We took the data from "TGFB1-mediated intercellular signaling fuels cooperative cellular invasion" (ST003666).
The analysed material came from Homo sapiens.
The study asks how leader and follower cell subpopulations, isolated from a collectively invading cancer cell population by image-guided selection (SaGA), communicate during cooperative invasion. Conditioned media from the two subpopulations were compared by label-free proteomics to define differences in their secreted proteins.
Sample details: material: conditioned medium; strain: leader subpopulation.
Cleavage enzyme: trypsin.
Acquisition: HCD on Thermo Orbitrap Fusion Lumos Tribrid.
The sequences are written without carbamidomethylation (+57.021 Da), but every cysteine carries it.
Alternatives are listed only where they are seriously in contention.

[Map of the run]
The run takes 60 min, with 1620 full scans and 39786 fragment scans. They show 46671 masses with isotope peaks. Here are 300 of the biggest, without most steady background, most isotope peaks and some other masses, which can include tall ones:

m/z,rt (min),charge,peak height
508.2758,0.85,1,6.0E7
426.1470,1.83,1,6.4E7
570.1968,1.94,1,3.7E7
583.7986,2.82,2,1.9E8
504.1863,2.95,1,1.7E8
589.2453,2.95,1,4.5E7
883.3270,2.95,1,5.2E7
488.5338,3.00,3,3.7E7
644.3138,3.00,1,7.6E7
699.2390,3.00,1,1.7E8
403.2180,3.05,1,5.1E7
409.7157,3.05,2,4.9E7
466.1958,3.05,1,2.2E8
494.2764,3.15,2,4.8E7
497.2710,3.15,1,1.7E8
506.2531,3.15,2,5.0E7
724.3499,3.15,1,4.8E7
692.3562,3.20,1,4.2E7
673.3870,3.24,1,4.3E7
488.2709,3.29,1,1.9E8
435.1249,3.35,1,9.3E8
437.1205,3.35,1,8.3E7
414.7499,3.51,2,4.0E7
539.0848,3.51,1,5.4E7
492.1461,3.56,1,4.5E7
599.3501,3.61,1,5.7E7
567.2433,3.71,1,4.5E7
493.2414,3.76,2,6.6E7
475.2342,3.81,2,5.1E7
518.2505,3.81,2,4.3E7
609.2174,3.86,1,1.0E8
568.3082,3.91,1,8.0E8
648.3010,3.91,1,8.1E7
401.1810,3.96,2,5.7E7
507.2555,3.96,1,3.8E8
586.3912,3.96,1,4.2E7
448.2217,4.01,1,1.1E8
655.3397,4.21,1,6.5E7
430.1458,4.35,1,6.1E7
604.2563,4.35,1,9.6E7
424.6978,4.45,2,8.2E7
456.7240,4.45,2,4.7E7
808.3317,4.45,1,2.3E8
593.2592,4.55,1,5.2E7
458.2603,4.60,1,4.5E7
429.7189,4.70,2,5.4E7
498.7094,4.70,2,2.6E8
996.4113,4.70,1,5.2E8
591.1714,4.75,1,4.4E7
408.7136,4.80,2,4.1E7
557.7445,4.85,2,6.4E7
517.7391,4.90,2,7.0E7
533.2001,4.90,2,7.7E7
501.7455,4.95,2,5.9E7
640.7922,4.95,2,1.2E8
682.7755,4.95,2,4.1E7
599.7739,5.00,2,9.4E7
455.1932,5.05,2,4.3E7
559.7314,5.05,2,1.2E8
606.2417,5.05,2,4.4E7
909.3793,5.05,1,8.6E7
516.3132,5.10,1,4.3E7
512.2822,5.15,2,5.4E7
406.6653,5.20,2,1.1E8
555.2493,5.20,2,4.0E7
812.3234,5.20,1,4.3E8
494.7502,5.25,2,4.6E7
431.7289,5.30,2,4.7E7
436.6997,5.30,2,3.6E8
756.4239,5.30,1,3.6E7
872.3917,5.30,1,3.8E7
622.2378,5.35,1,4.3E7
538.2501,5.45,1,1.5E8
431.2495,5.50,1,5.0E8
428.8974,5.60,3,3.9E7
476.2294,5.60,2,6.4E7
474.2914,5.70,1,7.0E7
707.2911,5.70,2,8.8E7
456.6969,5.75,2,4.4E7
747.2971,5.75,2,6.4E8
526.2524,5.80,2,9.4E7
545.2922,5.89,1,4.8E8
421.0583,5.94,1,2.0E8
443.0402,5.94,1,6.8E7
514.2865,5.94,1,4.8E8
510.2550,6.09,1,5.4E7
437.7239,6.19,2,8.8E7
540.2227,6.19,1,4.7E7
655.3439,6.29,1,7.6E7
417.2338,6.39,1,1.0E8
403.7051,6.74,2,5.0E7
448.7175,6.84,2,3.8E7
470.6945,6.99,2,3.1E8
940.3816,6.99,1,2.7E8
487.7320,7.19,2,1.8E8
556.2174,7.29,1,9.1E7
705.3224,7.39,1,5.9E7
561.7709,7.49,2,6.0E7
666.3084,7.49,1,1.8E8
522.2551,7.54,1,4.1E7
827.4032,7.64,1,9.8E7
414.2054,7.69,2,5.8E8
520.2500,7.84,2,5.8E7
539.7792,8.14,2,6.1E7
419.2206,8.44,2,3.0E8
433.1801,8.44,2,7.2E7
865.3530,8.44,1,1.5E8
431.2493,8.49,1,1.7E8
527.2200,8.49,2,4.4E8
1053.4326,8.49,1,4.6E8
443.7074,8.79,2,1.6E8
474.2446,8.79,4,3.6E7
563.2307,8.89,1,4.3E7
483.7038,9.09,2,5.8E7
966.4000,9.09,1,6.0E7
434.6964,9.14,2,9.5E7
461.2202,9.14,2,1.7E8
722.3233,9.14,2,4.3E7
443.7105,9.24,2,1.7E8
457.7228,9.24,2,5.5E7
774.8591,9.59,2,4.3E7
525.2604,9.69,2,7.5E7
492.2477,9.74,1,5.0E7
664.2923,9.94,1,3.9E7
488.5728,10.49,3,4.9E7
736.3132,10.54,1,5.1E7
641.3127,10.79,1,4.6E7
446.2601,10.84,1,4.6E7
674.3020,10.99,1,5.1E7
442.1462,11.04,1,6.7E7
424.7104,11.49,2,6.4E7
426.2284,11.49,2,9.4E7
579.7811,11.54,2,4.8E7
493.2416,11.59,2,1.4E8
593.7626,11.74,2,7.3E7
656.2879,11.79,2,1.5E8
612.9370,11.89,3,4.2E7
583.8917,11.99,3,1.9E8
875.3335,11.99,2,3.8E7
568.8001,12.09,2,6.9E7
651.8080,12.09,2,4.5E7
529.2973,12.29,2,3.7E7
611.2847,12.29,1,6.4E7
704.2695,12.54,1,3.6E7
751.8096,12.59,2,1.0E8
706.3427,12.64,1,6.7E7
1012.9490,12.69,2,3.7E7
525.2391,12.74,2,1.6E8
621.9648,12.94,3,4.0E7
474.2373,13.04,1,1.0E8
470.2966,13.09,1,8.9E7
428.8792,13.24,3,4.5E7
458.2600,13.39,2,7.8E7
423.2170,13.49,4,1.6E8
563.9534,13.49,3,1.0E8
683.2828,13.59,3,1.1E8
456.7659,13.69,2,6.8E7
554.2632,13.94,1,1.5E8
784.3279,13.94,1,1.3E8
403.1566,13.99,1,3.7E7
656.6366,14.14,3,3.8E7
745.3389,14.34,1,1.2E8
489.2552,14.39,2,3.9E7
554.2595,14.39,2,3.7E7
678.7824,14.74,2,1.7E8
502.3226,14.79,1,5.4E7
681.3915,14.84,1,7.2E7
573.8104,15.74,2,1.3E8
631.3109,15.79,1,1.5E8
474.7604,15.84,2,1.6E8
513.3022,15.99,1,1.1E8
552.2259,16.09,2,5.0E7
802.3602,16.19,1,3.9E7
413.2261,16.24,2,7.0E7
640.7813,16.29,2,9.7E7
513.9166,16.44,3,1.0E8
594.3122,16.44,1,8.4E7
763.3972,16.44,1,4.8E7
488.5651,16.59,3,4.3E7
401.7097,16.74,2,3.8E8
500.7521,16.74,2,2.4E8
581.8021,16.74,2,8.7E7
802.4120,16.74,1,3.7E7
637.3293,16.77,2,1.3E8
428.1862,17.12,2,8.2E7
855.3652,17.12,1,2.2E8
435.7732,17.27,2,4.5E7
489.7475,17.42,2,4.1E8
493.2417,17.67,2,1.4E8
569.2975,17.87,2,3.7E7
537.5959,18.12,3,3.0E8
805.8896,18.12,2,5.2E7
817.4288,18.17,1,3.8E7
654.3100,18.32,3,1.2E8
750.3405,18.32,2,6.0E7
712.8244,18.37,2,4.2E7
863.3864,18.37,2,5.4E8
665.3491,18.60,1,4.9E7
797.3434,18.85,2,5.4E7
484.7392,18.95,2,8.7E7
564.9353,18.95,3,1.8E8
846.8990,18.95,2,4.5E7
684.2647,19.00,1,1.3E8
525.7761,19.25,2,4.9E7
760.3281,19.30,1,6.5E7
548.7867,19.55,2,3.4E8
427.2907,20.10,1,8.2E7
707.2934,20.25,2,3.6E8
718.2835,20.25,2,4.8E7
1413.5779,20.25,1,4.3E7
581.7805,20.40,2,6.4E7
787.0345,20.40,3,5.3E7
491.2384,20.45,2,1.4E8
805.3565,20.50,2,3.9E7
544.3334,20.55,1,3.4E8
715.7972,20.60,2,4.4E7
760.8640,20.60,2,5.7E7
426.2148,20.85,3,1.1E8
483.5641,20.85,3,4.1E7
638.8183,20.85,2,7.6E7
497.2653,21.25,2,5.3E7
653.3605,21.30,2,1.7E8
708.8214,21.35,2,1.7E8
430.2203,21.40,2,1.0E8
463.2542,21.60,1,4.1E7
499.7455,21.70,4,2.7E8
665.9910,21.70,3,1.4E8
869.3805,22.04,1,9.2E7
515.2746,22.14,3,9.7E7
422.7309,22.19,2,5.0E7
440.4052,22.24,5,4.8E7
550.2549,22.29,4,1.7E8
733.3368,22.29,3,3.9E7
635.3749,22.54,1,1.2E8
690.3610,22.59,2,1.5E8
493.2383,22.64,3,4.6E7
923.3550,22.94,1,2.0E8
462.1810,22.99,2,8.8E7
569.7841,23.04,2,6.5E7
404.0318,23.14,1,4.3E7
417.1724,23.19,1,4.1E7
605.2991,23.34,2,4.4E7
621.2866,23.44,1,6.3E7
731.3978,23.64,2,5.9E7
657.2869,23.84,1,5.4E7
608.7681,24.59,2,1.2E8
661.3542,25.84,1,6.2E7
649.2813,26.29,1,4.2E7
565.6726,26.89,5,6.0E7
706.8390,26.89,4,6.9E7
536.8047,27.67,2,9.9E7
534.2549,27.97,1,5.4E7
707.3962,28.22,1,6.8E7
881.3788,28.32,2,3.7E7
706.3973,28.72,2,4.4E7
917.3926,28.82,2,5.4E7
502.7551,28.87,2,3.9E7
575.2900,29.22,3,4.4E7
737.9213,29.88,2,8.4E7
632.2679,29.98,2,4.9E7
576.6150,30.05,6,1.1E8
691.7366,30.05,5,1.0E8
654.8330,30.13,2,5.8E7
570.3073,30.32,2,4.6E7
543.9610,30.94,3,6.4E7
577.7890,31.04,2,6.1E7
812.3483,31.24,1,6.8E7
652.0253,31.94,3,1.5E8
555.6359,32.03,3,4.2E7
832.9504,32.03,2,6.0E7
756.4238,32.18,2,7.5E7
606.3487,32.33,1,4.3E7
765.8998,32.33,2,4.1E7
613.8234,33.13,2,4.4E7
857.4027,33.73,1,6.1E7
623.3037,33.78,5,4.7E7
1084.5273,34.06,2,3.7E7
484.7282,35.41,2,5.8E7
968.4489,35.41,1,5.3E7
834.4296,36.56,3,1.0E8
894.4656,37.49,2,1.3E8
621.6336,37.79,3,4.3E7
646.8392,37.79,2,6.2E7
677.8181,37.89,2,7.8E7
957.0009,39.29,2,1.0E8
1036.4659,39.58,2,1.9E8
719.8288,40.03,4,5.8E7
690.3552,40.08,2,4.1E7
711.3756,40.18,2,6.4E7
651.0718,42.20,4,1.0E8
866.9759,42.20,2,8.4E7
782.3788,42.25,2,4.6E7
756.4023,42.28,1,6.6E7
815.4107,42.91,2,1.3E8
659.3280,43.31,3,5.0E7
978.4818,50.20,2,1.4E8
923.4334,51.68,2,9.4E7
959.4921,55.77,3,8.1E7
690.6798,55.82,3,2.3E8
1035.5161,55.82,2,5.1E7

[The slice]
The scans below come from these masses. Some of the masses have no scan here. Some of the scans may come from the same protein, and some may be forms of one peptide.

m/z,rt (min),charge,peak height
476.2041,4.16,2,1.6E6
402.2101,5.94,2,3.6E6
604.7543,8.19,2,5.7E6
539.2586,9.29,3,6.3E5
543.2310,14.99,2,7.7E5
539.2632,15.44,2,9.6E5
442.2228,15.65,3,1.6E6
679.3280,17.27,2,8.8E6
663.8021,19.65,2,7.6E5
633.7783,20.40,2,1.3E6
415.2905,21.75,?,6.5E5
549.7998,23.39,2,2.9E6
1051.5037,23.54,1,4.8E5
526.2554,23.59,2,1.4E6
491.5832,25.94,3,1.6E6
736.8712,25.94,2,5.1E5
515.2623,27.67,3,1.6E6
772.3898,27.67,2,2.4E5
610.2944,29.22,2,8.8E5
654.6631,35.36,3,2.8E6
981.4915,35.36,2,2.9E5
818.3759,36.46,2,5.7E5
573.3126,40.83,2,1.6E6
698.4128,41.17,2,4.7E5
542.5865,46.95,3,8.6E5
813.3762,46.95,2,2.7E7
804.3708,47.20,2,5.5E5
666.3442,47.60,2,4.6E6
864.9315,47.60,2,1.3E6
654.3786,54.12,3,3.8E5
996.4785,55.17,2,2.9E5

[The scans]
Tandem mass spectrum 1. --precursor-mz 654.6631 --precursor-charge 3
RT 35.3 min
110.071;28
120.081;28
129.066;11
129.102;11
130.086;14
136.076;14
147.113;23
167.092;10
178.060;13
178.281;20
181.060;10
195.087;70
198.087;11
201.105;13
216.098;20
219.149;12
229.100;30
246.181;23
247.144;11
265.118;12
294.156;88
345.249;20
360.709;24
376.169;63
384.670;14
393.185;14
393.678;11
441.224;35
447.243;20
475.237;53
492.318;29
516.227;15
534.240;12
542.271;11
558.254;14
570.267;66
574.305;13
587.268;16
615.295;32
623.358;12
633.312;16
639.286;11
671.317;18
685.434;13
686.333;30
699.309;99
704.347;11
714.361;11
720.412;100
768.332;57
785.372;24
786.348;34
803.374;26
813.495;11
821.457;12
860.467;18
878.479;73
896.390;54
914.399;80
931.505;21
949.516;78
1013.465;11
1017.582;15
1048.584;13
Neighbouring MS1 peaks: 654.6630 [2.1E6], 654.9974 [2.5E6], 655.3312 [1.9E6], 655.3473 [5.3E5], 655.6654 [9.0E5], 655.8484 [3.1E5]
Matches: {"GHVFEESQVAGTPMFVVK": "99%"}
Source protein: Elongation factor 2 (EEF2, P13639)
Peaks accounted for:
imm H	110.071
imm F	120.081
int AG	129.066
y1-H2O	129.102
y1-NH3	130.086
y1	147.113
a2	167.092
b2	195.087
int SQ-H2O	198.087
int PM-CO	201.105
int SQ	216.098
int VF-CO	219.149
int PM	229.100
y2	246.181
int VF	247.144
b3	294.156
y3	345.249
y6++	360.709
int PMF	376.169
b7-H2O++	384.670
b7++	393.678
b4	441.224
int PMFV	475.237
y4	492.318
b10-NH3++	534.240
a5	542.271
b5	570.267
int PMFVV	574.305
y5	623.358
a6	671.317
b6	699.309
y6	720.412
b7-H2O	768.332
b7	786.348
y7	821.457
y8-H2O	860.467
y8	878.479
b8-H2O	896.390
b8	914.399
y9-H2O	931.505
y9	949.516
b9	1013.465
y10	1048.584

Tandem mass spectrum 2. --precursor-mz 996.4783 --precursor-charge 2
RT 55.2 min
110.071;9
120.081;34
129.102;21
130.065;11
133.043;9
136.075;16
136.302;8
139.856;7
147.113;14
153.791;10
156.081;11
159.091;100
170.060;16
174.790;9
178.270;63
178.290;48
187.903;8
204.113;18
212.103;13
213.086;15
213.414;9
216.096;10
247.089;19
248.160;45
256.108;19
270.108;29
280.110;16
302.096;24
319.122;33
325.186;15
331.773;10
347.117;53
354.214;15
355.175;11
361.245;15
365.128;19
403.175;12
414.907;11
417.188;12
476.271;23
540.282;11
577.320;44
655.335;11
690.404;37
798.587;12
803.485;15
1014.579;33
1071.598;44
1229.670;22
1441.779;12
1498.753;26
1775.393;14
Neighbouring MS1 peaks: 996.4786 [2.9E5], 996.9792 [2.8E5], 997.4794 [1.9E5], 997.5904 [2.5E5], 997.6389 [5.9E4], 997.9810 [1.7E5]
Matches: {"WCFGPDGTGPNILTDITK": "99%"}
Source protein: Elongation factor 2 (EEF2, P13639)
Peaks accounted for:
imm F	120.081
y1-H2O	129.102
imm C(cam)	133.043
y1	147.113
imm W	159.091
int PN	212.103
int PD	213.086
int GTG	216.096
y2	248.160
int GPD	270.108
a2	319.122
int PNI	325.186
b2	347.117
y3	361.245
int CFG	365.128
y4	476.271
y5	577.320
y6	690.404
y7	803.485
y9	1014.579
y10	1071.598
y12	1229.670

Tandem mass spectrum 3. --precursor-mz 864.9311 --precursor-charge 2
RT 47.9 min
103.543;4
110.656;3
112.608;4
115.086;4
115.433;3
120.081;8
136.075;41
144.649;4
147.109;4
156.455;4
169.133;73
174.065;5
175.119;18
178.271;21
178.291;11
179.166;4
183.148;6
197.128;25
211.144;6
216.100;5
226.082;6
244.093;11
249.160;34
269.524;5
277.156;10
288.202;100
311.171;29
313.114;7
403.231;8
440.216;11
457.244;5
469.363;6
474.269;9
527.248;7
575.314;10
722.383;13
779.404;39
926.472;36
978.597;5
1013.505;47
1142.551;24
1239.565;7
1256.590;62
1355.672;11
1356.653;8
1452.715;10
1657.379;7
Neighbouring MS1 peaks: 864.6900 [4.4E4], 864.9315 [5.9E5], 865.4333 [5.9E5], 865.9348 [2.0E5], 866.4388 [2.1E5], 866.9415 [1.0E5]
Matches: {"YLPVNESFGFTADLR": "99%"}
Source protein: Elongation factor 2 (EEF2, P13639)
Peaks accounted for:
imm F	120.081
imm Y	136.075
int PV-CO	169.133
y1	175.119
int LP-CO	183.148
int PV	197.128
int LP	211.144
int NE-CO	216.100
int NE-H2O	226.082
int NE	244.093
a2	249.160
b2	277.156
y2	288.202
int PVN	311.171
y3	403.231
int PVNE	440.216
y4-NH3	457.244
y4	474.269
int PVNES	527.248
y5	575.314
y6	722.383
y7	779.404
y8	926.472
y9	1013.505
y10	1142.551
y11-NH3	1239.565
y11	1256.590
y12	1355.672
y13	1452.715

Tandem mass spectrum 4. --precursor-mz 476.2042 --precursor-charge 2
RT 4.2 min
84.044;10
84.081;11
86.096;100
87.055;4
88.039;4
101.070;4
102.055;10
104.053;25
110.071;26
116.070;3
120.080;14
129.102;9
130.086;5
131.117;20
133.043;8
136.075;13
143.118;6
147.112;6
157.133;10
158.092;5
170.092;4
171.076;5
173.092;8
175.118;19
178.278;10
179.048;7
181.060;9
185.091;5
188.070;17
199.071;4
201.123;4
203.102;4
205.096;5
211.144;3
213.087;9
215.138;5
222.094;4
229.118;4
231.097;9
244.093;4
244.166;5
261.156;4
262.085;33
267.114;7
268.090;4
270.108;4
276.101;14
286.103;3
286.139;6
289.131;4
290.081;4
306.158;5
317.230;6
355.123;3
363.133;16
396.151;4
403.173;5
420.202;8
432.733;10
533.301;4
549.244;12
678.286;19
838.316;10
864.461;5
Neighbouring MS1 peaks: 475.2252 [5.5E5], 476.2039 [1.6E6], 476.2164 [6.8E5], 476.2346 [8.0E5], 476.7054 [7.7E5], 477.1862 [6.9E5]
Matches: {"LCEENMR": "99%"}
Source protein: Elongation factor 2 (EEF2, P13639)
Peaks accounted for:
imm E-H2O	84.044
imm L/I	86.096
imm N	87.055
imm E	102.055
imm M	104.053
imm C(cam)	133.043
y1-NH3	158.092
y1	175.118
y2-NH3	289.131
y2	306.158
y3-NH3	403.173
y3	420.202
y4	549.244
y5	678.286
y6	838.316

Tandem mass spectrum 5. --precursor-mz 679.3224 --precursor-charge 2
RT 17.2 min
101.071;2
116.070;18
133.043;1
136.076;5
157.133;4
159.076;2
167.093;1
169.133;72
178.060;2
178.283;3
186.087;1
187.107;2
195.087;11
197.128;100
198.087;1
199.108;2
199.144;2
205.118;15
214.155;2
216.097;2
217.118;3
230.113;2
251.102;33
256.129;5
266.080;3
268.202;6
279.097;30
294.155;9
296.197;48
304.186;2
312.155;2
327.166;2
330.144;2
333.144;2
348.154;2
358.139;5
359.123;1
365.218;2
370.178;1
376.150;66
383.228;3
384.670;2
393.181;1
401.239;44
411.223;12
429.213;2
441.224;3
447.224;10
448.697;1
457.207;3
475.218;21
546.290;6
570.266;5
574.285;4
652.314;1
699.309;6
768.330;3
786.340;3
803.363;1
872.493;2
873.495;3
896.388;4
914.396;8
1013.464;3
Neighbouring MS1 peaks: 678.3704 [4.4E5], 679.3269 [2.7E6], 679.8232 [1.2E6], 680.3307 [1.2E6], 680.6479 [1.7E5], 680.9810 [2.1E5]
Against scan 1, this peptide measures about 604.34 Da lighter. The peaks in common include that scan's b2, b3, b4, b5, b6, b7, b8 and b9. Shifted by that mass: scan 1's y6 to 116.070 (y1 here), y7 to 217.118 (y2 here).
Matches: {"GHVFEESQVAGTP": "90%"}
Source protein: Elongation factor 2 (EEF2, P13639)
Peaks accounted for:
imm Q	101.071
y1	116.070
a2	167.093
b2	195.087
y2-H2O	199.108
y2	217.118
y3-H2O	256.129
b3	294.155
y4-H2O	327.166
b7-H2O++	384.670
b4	441.224
b8-H2O++	448.697
b5	570.266
b6	699.309
b7-H2O	768.330
b7	786.340
b8-H2O	896.388
b8	914.396
b9	1013.464

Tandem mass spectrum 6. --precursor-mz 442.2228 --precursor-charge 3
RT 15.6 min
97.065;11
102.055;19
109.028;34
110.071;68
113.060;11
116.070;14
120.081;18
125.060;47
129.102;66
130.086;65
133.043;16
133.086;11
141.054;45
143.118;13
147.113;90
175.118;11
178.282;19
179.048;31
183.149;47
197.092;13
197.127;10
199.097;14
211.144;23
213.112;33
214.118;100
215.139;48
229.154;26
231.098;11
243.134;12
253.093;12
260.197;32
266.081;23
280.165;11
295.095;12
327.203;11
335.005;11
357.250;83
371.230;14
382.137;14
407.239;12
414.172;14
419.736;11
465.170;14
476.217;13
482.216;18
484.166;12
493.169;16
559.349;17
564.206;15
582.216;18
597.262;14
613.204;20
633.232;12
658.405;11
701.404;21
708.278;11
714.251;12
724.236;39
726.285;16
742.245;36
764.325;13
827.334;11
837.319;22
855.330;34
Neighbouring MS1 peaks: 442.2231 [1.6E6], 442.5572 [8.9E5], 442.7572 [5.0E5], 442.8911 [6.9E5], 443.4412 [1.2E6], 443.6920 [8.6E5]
Matches: {"LEEDHACIPIK": "99%"}
Source protein: Elongation factor 2 (EEF2, P13639)
Peaks accounted for:
imm E	102.055
imm H	110.071
y1-H2O	129.102
y1-NH3	130.086
imm C(cam)	133.043
y1	147.113
a2	215.139
b2	243.134
y2	260.197
y3	357.250
int EDH	382.137
y7++	419.736
int HACI	482.216
y6	701.404
a7	827.334
b7-H2O	837.319
b7	855.330

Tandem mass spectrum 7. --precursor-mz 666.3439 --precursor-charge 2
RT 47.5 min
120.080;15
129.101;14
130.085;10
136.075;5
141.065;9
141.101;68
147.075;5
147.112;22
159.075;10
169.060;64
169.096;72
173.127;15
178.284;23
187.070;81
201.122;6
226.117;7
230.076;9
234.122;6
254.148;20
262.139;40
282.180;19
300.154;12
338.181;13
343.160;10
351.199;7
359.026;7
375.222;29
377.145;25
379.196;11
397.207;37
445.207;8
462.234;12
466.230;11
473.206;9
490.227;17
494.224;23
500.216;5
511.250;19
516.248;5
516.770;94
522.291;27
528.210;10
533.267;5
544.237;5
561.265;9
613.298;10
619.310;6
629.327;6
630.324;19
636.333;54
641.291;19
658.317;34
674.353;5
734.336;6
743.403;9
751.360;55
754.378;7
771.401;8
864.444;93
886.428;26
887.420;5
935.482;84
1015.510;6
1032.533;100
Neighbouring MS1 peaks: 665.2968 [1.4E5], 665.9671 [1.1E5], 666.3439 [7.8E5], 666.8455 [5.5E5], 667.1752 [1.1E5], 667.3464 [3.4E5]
Matches: {"EGIPALDNFLDK": "99%"}
Source protein: Elongation factor 2 (EEF2, P13639)
Peaks accounted for:
imm F	120.080
y1-H2O	129.101
y1-NH3	130.085
int PA-CO	141.101
y1	147.112
a2	159.075
b2-H2O	169.060
int PA	169.096
b2	187.070
int DN	230.076
y2	262.139
int IPA	282.180
b3	300.154
int LDN	343.160
y3	375.222
int DNF	377.145
b4-H2O	379.196
b4	397.207
int LDNF	490.227
int PALDN	511.250
y9++	516.770
y4	522.291
y5-NH3	619.310
y5	636.333
int PALDNF	658.317
y6-NH3	734.336
y6	751.360
y7	864.444
y8	935.482
y9-NH3	1015.510
y9	1032.533

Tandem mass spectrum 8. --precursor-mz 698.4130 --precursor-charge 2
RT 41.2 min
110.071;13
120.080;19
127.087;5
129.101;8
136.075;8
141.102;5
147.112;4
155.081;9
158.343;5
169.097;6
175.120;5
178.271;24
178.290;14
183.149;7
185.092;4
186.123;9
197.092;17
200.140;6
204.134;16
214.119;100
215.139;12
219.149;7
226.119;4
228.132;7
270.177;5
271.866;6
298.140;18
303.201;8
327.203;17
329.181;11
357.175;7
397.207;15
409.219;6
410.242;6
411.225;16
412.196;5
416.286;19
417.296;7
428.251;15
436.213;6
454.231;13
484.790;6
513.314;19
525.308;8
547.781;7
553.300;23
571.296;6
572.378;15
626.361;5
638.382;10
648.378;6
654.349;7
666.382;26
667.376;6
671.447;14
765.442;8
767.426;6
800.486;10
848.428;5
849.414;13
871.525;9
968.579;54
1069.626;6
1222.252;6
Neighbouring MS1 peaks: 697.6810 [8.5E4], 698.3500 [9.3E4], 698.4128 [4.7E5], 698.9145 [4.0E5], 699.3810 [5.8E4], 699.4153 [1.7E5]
Matches: {"VNITPAEVGVLVGK": "99%"}
Source protein: Profilin-1 (PFN1, P07737)
Peaks accounted for:
y1-H2O	129.101
int PA-CO	141.102
y1	147.112
int PA	169.097
a2	186.123
b2-NH3	197.092
int NI-CO	200.140
y2	204.134
b2	214.119
int IT	215.139
int NI	228.132
int PAE	298.140
y3	303.201
b3	327.203
int NIT	329.181
int AEVG	357.175
int PAEV	397.207
b4-H2O	410.242
b4-NH3	411.225
y4	416.286
b4	428.251
int PAEVG	454.231
y10++	484.790
b5	525.308
int PAEVGV	553.300
y6	572.378
y7	671.447
y8	800.486
y9	871.525
y10	968.579
y11	1069.626

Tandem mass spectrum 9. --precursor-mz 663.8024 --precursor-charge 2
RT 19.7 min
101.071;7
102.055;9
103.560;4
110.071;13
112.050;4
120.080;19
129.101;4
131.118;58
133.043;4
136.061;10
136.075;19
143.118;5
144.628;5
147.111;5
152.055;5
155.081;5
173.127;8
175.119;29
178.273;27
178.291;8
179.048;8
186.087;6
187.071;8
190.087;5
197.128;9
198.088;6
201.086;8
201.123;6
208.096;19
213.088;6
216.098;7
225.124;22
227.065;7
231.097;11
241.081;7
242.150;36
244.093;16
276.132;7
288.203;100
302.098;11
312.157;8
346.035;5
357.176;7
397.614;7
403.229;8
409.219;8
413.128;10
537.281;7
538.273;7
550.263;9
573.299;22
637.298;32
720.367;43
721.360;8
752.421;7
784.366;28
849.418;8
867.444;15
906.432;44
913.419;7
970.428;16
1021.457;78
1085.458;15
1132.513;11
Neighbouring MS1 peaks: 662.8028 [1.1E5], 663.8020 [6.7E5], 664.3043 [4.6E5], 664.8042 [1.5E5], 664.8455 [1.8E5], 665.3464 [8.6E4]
Matches: {"LQDGEFSM(+15.99)DLR": "99%"}
Source protein: Profilin-1 (PFN1, P07737)
Peaks accounted for:
imm Q	101.071
imm E	102.055
imm F	120.080
y1	175.119
b2-NH3	225.124
b2	242.150
y2	288.203
int DGE	302.098
b3	357.176
y3	403.229
y4	550.263
y5-CH4SO	573.299
y5	637.298
y6-CH4SO	720.367
y6	784.366
y8-CH4SO	906.432
y8	970.428
y9-CH4SO	1021.457
y9	1085.458

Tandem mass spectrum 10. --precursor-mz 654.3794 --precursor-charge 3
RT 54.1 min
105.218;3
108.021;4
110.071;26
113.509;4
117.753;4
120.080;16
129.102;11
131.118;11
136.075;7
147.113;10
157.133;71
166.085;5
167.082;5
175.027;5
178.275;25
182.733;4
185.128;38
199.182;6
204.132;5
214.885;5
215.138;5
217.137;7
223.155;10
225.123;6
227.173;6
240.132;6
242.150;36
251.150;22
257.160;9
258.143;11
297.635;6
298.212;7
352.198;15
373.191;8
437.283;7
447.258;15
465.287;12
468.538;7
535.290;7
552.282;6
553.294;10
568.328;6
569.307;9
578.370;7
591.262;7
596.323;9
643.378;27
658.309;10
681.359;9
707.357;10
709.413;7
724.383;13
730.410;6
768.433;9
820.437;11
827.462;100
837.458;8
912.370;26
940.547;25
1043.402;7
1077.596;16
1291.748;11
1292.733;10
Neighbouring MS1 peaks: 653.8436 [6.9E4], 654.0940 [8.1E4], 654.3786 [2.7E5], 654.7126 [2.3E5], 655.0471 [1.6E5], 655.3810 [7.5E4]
Matches: {"ALLQMITIHLPSPVTAQK": "99%"}
Source protein: Elongation factor 2 (EEF2, P13639)
Peaks accounted for:
imm H	110.071
y1-H2O	129.102
y1	147.113
a2	157.133
b2	185.128
int LL-CO	199.182
int IT	215.138
int IH-CO	223.155
int LL	227.173
int LQ	242.150
int IH	251.150
y2-H2O	257.160
y2-NH3	258.143
b3	298.212
int TIH	352.198
int LQM	373.191
y4	447.258
int PSPVTA	553.294
y6	643.378
y7	730.410
y14++	768.433
y8	827.462
y9	940.547
y10	1077.596
y12	1291.748

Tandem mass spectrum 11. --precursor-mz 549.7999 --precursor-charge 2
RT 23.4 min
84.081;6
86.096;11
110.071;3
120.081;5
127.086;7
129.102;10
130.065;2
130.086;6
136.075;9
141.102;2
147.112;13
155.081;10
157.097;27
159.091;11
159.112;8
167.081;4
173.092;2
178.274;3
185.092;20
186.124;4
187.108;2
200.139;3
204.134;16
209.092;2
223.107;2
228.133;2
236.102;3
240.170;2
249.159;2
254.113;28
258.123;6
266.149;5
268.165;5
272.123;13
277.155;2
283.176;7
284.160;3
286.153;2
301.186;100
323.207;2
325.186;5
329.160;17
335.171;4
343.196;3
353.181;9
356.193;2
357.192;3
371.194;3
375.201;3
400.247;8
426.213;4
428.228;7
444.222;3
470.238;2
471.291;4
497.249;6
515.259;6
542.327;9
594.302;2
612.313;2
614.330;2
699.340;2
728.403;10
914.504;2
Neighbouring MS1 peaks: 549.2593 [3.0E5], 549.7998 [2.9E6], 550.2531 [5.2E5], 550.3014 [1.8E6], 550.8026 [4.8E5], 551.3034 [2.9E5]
Matches: {"SPSVWAAVPGK": "99%"}
Source protein: Profilin-1 (PFN1, P07737)
Peaks accounted for:
imm K-NH3	84.081
int PG-CO	127.086
y1-H2O	129.102
y1-NH3	130.086
y1	147.112
int PG	155.081
a2	157.097
imm W	159.091
b2-H2O	167.081
b2	185.092
y2-H2O	186.124
y2-NH3	187.108
y2	204.134
b3-H2O	254.113
int WA	258.123
int AVP	268.165
b3	272.123
y3-H2O	283.176
y3-NH3	284.160
int VW	286.153
y3	301.186
int AVPG	325.186
int WAA	329.160
a4	343.196
b4-H2O	353.181
y7-NH3++	356.193
int VWA	357.192
b4	371.194
int VWAA	428.228
int SVWA	444.222
int PSVW	470.238
y5	471.291
y6	542.327
int PSVWAA	612.313
b7	699.340
y7	728.403
y9	914.504

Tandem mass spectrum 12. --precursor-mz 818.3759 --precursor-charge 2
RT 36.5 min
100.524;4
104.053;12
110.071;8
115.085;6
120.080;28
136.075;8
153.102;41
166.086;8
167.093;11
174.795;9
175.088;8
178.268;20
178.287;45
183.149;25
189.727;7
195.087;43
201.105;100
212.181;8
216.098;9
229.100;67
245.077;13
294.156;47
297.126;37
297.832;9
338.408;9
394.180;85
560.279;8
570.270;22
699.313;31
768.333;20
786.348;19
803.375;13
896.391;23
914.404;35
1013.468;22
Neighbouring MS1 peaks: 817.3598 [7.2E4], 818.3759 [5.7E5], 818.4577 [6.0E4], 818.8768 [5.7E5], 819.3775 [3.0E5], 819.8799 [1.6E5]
Compared with scan 5, this peptide measures about 278.11 Da heavier. Shared peaks include that scan's b2, b3, b5, b6, b7, b8 and b9. Moved by the same mass: that scan's y1 to 394.180 (y3 here).
Matches: {"GHVFEESQVAGTPMF": "99%"}
Source protein: Elongation factor 2 (EEF2, P13639)
Peaks accounted for:
imm M	104.053
imm H	110.071
imm F	120.080
y1	166.086
a2	167.093
b2	195.087
int PM-CO	201.105
int SQ	216.098
int PM	229.100
b3	294.156
y2	297.126
y3	394.180
b5	570.270
b6	699.313
b7-H2O	768.333
b7	786.348
b8-H2O	896.391
b8	914.404
b9	1013.468

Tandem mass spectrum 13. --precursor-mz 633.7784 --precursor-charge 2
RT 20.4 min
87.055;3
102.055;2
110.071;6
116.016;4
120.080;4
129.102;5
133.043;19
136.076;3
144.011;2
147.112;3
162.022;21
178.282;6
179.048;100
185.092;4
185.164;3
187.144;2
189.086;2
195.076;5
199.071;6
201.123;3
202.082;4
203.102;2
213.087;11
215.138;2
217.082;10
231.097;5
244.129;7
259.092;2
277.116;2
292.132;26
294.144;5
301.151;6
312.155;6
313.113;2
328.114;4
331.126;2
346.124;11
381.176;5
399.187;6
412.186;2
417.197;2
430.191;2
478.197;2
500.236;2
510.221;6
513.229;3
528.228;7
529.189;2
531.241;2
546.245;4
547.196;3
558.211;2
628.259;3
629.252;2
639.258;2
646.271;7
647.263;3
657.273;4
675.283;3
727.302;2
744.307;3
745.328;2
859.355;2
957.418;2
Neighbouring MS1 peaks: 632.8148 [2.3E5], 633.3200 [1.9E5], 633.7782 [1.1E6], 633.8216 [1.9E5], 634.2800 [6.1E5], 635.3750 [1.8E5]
Matches: {"ETVSEESNVLC": "99%"}
Source protein: Elongation factor 2 (EEF2, P13639)
Peaks accounted for:
imm N	87.055
a1	102.055
imm C(cam)	133.043
y1	179.048
int SE-CO	189.086
int SE-H2O	199.071
int TV	201.123
int SN	202.082
a2	203.102
b2-H2O	213.087
int SE	217.082
b2	231.097
int EE	259.092
y2	292.132
int SNV	301.151
b3-H2O	312.155
int ESN-H2O	313.113
int SEE-H2O	328.114
int ESN	331.126
int SEE	346.124
b4-H2O	399.187
b4	417.197
int ESNV	430.191
b5-H2O	528.228
b5	546.245
b6-H2O	657.273
b6	675.283
b7-H2O	744.307
b9-H2O	957.418

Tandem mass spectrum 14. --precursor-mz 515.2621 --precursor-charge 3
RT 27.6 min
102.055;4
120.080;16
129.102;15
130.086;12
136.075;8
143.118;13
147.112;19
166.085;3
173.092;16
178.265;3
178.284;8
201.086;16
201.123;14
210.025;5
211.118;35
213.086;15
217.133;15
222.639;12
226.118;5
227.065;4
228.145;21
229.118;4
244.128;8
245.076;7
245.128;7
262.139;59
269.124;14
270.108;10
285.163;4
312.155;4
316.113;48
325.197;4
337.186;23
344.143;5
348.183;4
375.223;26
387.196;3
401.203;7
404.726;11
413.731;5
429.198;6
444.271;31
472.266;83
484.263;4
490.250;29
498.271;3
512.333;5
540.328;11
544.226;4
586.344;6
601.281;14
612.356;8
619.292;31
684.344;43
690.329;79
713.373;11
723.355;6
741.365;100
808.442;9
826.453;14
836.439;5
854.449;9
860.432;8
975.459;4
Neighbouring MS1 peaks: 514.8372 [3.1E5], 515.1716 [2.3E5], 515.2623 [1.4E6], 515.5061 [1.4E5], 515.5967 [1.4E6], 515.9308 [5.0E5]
Matches: {"ARPFPDGLAEDIDK": "99%"}
Source protein: Elongation factor 2 (EEF2, P13639)
Peaks accounted for:
imm E	102.055
imm F	120.080
y1-H2O	129.102
y1-NH3	130.086
y1	147.112
int AE-CO	173.092
int AE	201.086
int DI-CO	201.123
b2-NH3	211.118
int PD	213.086
int PF-CO	217.133
int ED-H2O	227.065
b2	228.145
int DI	229.118
y2-H2O	244.128
int ED	245.076
int PF	245.128
y2	262.139
int PDG	270.108
b5++	285.163
int AED	316.113
b3	325.197
int DID	344.143
y3	375.223
int LAED	429.198
a4	444.271
b4	472.266
y4	490.250
y5-H2O	601.281
y5	619.292
b6	684.344
y6	690.329
a7	713.373
b7-H2O	723.355
b7	741.365
a8	826.453
b8-H2O	836.439
b8	854.449
y8	860.432
y9	975.459

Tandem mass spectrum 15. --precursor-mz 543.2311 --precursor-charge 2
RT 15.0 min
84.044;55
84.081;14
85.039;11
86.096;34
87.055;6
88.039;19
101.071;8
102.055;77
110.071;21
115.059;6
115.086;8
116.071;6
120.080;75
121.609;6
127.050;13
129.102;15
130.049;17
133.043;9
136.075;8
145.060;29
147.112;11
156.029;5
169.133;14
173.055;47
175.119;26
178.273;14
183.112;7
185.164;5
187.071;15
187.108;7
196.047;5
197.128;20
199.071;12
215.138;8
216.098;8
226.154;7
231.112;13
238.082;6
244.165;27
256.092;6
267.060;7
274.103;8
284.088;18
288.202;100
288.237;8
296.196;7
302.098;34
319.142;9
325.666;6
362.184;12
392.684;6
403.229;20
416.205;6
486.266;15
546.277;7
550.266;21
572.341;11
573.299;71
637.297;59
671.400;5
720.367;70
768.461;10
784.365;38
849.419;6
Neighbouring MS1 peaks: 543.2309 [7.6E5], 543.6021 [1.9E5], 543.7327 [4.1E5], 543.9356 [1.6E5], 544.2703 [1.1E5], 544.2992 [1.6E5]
Against scan 9, the neutral mass is about 241.14 Da lighter. Shared peaks include scan 9's y1, y2, y3, y4, y5 and y6.
Matches: {"DGEFSM(+15.99)DLR": "99%"}
Source protein: Profilin-1 (PFN1, P07737)
Peaks accounted for:
imm E-H2O	84.044
imm L/I	86.096
a1	88.039
imm E	102.055
imm F	120.080
a2	145.060
b2	173.055
y1	175.119
int GE	187.071
a3	274.103
b3-H2O	284.088
y2	288.202
b3	302.098
y6++	392.684
y3	403.229
y4-CH4SO	486.266
y4	550.266
y5-CH4SO	573.299
y5	637.297
y6-CH4SO	720.367
y6	784.365

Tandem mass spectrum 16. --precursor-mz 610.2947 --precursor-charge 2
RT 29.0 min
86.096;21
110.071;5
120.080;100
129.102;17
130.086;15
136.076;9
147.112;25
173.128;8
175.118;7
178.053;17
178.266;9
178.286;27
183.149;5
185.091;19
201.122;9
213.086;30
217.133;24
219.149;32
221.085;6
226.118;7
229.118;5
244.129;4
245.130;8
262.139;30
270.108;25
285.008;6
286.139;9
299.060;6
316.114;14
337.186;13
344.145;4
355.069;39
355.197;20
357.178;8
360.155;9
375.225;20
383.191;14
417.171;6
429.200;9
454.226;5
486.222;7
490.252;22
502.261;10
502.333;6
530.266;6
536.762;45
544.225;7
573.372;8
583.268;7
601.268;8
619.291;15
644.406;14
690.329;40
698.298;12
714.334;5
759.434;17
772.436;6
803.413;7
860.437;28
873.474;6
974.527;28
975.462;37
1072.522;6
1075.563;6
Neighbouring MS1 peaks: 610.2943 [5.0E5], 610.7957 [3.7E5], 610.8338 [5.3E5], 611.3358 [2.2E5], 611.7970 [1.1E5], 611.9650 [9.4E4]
Against scan 14, this peptide measures about 324.19 Da lighter. The peaks in common include scan 14's y1, y2, y3, y4, y5, y6, y8 and y9. Moved by the same mass: that scan's b6 to 360.155 (b3 here), b7 to 417.171 (b4 here), b8 to 530.266 (b5 here).
Matches: {"FPDGLAEDIDK": "99%"}
Source protein: Elongation factor 2 (EEF2, P13639)
Peaks accounted for:
imm L/I	86.096
imm F	120.080
y1-H2O	129.102
y1-NH3	130.086
y1	147.112
int PD-CO	185.091
int DI-CO	201.122
int PD	213.086
a2	217.133
int DI	229.118
y2-H2O	244.129
b2	245.130
y2	262.139
int PDG	270.108
int DGL	286.139
int AED	316.114
int DID	344.145
int DGLA	357.178
b3	360.155
y3	375.225
int PDGL	383.191
b4	417.171
int LAED	429.200
y4	490.252
b5	530.266
y10++	536.762
y5	619.291
y6	690.329
y7	803.413
y8	860.437
y9	975.462
y10	1072.522

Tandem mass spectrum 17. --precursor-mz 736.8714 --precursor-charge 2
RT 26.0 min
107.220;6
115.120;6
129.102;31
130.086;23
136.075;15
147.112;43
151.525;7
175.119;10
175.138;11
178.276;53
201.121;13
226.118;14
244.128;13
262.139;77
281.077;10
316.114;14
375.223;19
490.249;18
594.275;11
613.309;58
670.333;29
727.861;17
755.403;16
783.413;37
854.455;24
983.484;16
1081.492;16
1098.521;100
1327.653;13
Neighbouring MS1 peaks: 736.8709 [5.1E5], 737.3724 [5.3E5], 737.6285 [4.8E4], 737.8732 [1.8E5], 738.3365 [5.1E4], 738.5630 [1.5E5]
Against scan 14, this peptide measures about 71.04 Da lighter. The peaks in common include scan 14's y1, y2, y3 and y4. Shifted by that mass: that scan's b6 to 613.309 (b5 here), b7 to 670.333 (b6 here), b8 to 783.413 (b7 here).
Matches: {"RPFPDGLAEDIDK": "99%"}
Source protein: Elongation factor 2 (EEF2, P13639)
Peaks accounted for:
y1-H2O	129.102
y1-NH3	130.086
y1	147.112
y2-H2O	244.128
y2	262.139
int AED	316.114
y3	375.223
y4	490.249
b5	613.309
b6	670.333
p-H2O++	727.861
b7	783.413
b8	854.455
b9	983.484
b10-NH3	1081.492
b10	1098.521

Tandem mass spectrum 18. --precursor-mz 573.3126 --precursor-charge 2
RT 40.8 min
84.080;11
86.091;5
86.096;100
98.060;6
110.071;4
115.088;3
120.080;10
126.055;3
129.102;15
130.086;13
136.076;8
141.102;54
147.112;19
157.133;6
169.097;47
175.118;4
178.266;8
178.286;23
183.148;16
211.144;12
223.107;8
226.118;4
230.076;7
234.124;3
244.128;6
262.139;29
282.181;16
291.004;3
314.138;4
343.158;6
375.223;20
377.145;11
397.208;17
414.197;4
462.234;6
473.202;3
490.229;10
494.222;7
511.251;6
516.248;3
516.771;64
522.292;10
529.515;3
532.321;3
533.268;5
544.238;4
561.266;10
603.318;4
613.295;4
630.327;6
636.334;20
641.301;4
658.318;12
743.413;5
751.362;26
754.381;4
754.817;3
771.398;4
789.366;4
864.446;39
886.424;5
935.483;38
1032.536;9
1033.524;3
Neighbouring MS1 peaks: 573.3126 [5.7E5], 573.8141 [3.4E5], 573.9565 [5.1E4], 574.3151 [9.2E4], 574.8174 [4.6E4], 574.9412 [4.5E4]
Relative to scan 7, this peptide measures about 186.06 Da lighter. The peaks in common include that scan's y3, y4, y5, y6, y7, y8, y9 and y9++. Shifted by that mass: scan 7's b4 to 211.144 (b2 here).
Matches: {"IPALDNFLDK": "99%"}
Source protein: Elongation factor 2 (EEF2, P13639)
Peaks accounted for:
imm K-NH3	84.080
imm L/I	86.096
imm F	120.080
y1-H2O	129.102
y1-NH3	130.086
int PA-CO	141.102
y1	147.112
int PA	169.097
a2	183.148
b2	211.144
int DN	230.076
y2-H2O	244.128
y2	262.139
b3	282.181
int LDN	343.158
y3	375.223
int DNF	377.145
int PALD	397.208
int ALDN	414.197
int LDNF	490.229
int PALDN	511.251
y9++	516.771
y4	522.292
y5	636.334
int PALDNF	658.318
a7	743.413
y6	751.362
b7-NH3	754.381
b7	771.398
y7	864.446
y8	935.483
y9	1032.536

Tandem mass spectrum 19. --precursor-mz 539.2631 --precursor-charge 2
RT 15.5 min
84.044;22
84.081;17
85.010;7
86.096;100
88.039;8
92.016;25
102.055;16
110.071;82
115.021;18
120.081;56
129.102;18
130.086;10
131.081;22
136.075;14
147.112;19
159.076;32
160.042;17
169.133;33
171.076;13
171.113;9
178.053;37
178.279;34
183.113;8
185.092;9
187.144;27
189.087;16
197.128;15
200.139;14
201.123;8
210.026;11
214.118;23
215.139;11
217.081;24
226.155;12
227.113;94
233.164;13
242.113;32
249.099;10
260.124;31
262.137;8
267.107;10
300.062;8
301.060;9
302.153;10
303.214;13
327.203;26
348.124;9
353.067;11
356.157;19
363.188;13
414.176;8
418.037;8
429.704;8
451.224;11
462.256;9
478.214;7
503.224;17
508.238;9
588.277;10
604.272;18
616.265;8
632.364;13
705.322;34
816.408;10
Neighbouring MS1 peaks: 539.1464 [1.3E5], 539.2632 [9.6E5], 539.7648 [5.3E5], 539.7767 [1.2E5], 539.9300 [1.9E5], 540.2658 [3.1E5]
Matches: {"TGTITTFEHA": "99%"}
Source protein: Elongation factor 2 (EEF2, P13639)
Peaks accounted for:
imm E-H2O	84.044
imm L/I	86.096
imm E	102.055
imm H	110.071
imm F	120.081
a2	131.081
b2	159.076
int TI-CO	187.144
int TI-H2O	197.128
int TI	215.139
y2	227.113
b3-H2O	242.113
int EH-H2O	249.099
b3	260.124
int EH	267.107
y3	356.157
int FEH	414.176
y8-H2O++	451.224
y4	503.224
y5	604.272
y6	705.322

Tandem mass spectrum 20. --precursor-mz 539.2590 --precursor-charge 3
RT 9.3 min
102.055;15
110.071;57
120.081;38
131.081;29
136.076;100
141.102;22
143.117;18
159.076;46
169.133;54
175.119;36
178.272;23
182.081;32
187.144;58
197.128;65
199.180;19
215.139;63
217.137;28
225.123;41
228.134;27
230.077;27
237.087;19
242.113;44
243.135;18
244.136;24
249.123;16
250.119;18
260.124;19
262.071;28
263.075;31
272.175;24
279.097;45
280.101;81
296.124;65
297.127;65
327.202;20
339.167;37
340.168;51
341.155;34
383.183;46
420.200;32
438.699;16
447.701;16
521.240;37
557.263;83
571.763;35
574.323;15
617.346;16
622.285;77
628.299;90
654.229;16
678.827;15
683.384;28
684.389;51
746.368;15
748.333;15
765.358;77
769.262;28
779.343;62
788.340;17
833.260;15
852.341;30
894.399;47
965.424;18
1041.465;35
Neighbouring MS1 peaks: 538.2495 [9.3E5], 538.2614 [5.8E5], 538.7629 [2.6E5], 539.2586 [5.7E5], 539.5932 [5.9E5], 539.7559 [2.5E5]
Against scan 19, the neutral mass is about 538.24 Da heavier. Recurring here: scan 19's b2 and b3. Moved by the same mass: scan 19's y2 to 765.358 (y6 here), y3 to 894.399 (y7 here), y4 to 1041.465 (y8 here).
Matches: {"TGTITTFEHAHNMR": "99%"}
Source protein: Elongation factor 2 (EEF2, P13639)
Peaks accounted for:
imm E	102.055
imm H	110.071
imm F	120.081
a2	131.081
b2	159.076
y1	175.119
b3-H2O	242.113
b3	260.124
y6++	383.183
y3	420.200
y7-H2O++	438.699
y7++	447.701
y8++	521.240
y4	557.263
y9++	571.763
y10++	622.285
y5	628.299
y11++	678.827
y6-NH3	748.333
y6	765.358
y7	894.399
y8	1041.465

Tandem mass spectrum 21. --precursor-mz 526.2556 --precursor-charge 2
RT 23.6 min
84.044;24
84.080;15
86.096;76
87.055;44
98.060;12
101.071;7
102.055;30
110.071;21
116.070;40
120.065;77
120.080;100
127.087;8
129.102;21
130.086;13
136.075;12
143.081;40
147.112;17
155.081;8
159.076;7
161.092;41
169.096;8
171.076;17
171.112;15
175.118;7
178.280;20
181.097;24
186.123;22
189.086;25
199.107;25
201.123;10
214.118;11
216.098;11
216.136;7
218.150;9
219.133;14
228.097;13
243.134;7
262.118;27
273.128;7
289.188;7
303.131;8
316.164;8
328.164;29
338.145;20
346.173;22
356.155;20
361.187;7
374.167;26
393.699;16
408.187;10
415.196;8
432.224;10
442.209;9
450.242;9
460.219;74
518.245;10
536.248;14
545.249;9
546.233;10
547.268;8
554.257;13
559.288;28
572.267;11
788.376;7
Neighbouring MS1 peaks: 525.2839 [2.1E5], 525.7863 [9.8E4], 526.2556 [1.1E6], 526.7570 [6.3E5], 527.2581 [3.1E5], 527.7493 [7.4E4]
Matches: {"STGGAPTFNVT": "99%"}
Source protein: Profilin-1 (PFN1, P07737)
Peaks accounted for:
imm N	87.055
y1-H2O	102.055
y1	120.065
imm F	120.080
a2	161.092
b2-H2O	171.076
b2	189.086
y2-H2O	201.123
int TGG	216.098
y2	219.133
b3-H2O	228.097
b4	303.131
a5	346.173
b5-H2O	356.155
int FNV	361.187
b5	374.167
int PTFN	460.219
b7-H2O	554.257
int PTFNV	559.288
b7	572.267

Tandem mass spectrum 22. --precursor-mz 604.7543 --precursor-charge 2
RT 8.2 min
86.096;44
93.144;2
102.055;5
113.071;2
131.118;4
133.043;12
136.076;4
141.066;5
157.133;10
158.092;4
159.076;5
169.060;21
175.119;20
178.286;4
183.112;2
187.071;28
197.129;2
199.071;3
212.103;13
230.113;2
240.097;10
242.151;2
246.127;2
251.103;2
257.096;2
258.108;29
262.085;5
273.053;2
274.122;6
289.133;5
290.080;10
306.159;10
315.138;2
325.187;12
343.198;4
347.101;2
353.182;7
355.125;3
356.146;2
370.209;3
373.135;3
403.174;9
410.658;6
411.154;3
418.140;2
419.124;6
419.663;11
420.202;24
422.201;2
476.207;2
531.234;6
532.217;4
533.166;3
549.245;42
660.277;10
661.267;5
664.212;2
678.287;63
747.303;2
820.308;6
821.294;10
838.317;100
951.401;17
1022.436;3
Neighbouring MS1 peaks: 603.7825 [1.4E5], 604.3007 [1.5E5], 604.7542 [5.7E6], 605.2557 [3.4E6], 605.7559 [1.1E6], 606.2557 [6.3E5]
Compared with scan 4, the neutral mass is about 257.10 Da heavier. Shared peaks include scan 4's y1, y2, y3, y4, y5 and y6.
Matches: {"EGALCEENMR": "99%"}
Source protein: Elongation factor 2 (EEF2, P13639)
Peaks accounted for:
imm L/I	86.096
a1	102.055
imm C(cam)	133.043
y1-NH3	158.092
a2	159.076
b2-H2O	169.060
y1	175.119
b2	187.071
a3	230.113
b3-H2O	240.097
int GAL	242.151
int LC-CO	246.127
b3	258.108
int CE-CO	262.085
int LC	274.122
y2-NH3	289.133
int CE	290.080
y2	306.159
b4-H2O	353.182
int EEN-H2O	355.125
int EEN	373.135
y3-NH3	403.174
y6-H2O++	410.658
int CEE	419.124
y6++	419.663
y3	420.202
y7++	476.207
y4-H2O	531.234
y4-NH3	532.217
int CEEN	533.166
y4	549.245
y5-NH3	661.267
y5	678.287
y6-H2O	820.308
y6-NH3	821.294
y6	838.317
y7	951.401
y8	1022.436

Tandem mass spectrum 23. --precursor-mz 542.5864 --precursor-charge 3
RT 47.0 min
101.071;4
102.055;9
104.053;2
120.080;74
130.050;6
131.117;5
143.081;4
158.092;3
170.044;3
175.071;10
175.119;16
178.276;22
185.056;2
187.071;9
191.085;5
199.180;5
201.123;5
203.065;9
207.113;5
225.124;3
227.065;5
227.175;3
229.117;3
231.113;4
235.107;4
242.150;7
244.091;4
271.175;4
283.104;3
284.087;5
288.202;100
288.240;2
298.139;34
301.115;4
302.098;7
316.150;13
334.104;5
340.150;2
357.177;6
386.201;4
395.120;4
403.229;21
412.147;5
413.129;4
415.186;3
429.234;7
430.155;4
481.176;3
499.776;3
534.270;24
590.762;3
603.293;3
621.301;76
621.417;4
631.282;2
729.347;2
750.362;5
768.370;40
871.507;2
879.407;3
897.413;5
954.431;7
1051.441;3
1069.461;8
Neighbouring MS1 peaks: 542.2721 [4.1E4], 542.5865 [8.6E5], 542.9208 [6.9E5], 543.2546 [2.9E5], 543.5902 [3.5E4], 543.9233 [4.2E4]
Relative to scan 9, this peptide measures about 299.15 Da heavier. The peaks in common include scan 9's y1, y2 and y3.
Matches: {"DSLLQDGEFSMDLR": "99%"}
Source protein: Profilin-1 (PFN1, P07737)
Peaks accounted for:
imm Q	101.071
imm E	102.055
imm M	104.053
imm F	120.080
y1-NH3	158.092
a2	175.071
y1	175.119
b2-H2O	185.056
int GE	187.071
int LL-CO	199.180
int SL	201.123
b2	203.065
int FS-CO	207.113
int LL	227.175
int DL	229.117
int FS	235.107
int LQ	242.150
int QD	244.091
y2-NH3	271.175
int DGE-H2O	284.087
y2	288.202
b3-H2O	298.139
int QDG	301.115
int DGE	302.098
b3	316.150
int SMD	334.104
int LQD	357.177
y3-NH3	386.201
y3	403.229
b4	429.234
int QDGE	430.155
int FSMD	481.176
y4	534.270
y5-H2O	603.293
y5	621.301
b7	729.347
y6-H2O	750.362
y6	768.370
y7-H2O	879.407
y7	897.413
y8	954.431
y9-H2O	1051.441
y9	1069.461

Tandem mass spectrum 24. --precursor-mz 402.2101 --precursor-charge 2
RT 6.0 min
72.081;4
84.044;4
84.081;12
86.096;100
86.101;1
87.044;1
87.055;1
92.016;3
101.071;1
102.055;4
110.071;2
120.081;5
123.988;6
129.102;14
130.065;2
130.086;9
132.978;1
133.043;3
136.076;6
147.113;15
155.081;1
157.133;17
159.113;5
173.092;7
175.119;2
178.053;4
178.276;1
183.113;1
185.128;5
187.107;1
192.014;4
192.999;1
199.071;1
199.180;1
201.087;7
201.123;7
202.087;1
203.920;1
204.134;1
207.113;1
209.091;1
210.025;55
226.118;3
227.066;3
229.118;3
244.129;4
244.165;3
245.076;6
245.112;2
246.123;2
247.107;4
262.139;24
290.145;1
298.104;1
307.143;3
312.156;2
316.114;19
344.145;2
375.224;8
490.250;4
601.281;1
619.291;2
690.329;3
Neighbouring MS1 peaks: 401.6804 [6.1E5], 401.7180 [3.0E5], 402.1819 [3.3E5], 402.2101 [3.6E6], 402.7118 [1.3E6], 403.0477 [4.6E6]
Against scan 16, this peptide measures about 416.17 Da lighter. Shared peaks include that scan's y1, y2, y3, y4, y5 and y6.
Matches: {"LAEDIDK": "99%"}
Source protein: Elongation factor 2 (EEF2, P13639)
Peaks accounted for:
imm E-H2O	84.044
imm K-NH3	84.081
imm L/I	86.096
imm E	102.055
y1-H2O	129.102
y1-NH3	130.086
y1	147.113
a2	157.133
int AE-CO	173.092
b2	185.128
int AE	201.087
int DI-CO	201.123
int ED-H2O	227.066
int DI	229.118
y2-H2O	244.129
int ED	245.076
y2-NH3	245.112
y2	262.139
int AED-H2O	298.104
int AED	316.114
int DID	344.145
y3	375.224
y4	490.250
y5-H2O	601.281
y5	619.291
y6	690.329

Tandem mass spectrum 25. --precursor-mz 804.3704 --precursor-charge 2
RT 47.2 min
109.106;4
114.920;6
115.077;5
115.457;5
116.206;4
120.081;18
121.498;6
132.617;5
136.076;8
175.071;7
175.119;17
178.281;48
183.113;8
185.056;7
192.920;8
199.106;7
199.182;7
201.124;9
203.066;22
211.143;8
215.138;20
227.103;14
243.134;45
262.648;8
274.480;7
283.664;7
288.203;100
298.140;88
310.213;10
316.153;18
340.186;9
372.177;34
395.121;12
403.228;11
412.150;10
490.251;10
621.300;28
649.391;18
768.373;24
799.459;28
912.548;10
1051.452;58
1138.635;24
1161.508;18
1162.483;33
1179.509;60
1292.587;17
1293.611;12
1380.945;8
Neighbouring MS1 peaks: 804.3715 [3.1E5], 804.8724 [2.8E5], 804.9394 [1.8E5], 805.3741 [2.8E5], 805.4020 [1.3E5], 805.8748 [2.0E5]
Relative to scan 23, the neutral mass is about 18.01 Da lighter. Shared peaks include scan 23's b2, b3, y1, y2, y3, y5 and y6. Moved by the same mass: scan 23's y9 to 1051.452.
Matches: {"DSLLQD(-18.01)GEFSMDLR": "70%", "DSLLQDGE(-18.01)FSMDLR": "15%"}
Same sequence; the site is what is uncertain.
Source protein: Profilin-1 (PFN1, P07737)
Peaks accounted for, assuming the first:
imm F	120.081
a2	175.071
y1	175.119
int SL-H2O	183.113
b2-H2O	185.056
int SL	201.124
b2	203.066
y2	288.203
b3-H2O	298.140
b3	316.153
y3	403.228
y5	621.300
y6	768.373
y9	1051.452
y10-H2O	1161.508
y10-NH3	1162.483
y10	1179.509
y11	1292.587

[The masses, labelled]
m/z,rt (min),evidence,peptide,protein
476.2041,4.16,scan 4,LCEENMR,EEF2
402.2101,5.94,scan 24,LAEDIDK,EEF2
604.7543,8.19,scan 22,EGALCEENMR,EEF2
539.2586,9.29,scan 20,TGTITTFEHAHNMR,EEF2
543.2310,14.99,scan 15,DGEFSM(+15.99)DLR,PFN1
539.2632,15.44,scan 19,TGTITTFEHA,EEF2
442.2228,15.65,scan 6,LEEDHACIPIK,EEF2
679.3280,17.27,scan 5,GHVFEESQVAGTP,EEF2
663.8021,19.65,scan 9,LQDGEFSM(+15.99)DLR,PFN1
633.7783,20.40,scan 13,ETVSEESNVLC,EEF2
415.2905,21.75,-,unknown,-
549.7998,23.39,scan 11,SPSVWAAVPGK,PFN1
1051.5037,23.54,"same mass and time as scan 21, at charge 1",STGGAPTFNVT,PFN1
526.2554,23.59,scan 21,STGGAPTFNVT,PFN1
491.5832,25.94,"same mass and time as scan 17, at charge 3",RPFPDGLAEDIDK,EEF2
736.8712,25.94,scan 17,RPFPDGLAEDIDK,EEF2
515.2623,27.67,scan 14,ARPFPDGLAEDIDK,EEF2
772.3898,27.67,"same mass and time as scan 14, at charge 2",ARPFPDGLAEDIDK,EEF2
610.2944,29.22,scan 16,FPDGLAEDIDK,EEF2
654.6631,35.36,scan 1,GHVFEESQVAGTPMFVVK,EEF2
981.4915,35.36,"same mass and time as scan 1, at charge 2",GHVFEESQVAGTPMFVVK,EEF2
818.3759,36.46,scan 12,GHVFEESQVAGTPMF,EEF2
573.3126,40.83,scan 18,IPALDNFLDK,EEF2
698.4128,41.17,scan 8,VNITPAEVGVLVGK,PFN1
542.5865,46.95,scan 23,DSLLQDGEFSMDLR,PFN1
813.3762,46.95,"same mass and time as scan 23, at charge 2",DSLLQDGEFSMDLR,PFN1
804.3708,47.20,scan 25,DSLLQD(-18.01)GEFSMDLR (site uncertain),PFN1
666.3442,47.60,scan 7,EGIPALDNFLDK,EEF2
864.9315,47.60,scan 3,YLPVNESFGFTADLR,EEF2
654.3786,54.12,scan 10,ALLQMITIHLPSPVTAQK,EEF2
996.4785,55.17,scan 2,WCFGPDGTGPNILTDITK,EEF2

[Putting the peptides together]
- Scans 1, 2, 3, 4, 5, 6, 7, 10, 12, 13, 14, 16, 17, 18, 19, 20, 22 and 24: 18 peptides of Elongation factor 2 (EEF2, P13639). These scans cover residues 349-366, 482-495, 561-571, 581-591, 606-619, 650-667, 689-698, 768-785, 787-801 and 846-857 of its 858 residues.
- Scans 8, 9, 11, 15, 21, 23 and 25: 6 peptides of Profilin-1 (PFN1, P07737). These scans cover residues 28-38, 41-54, 76-89 and 92-102 of its 140 residues.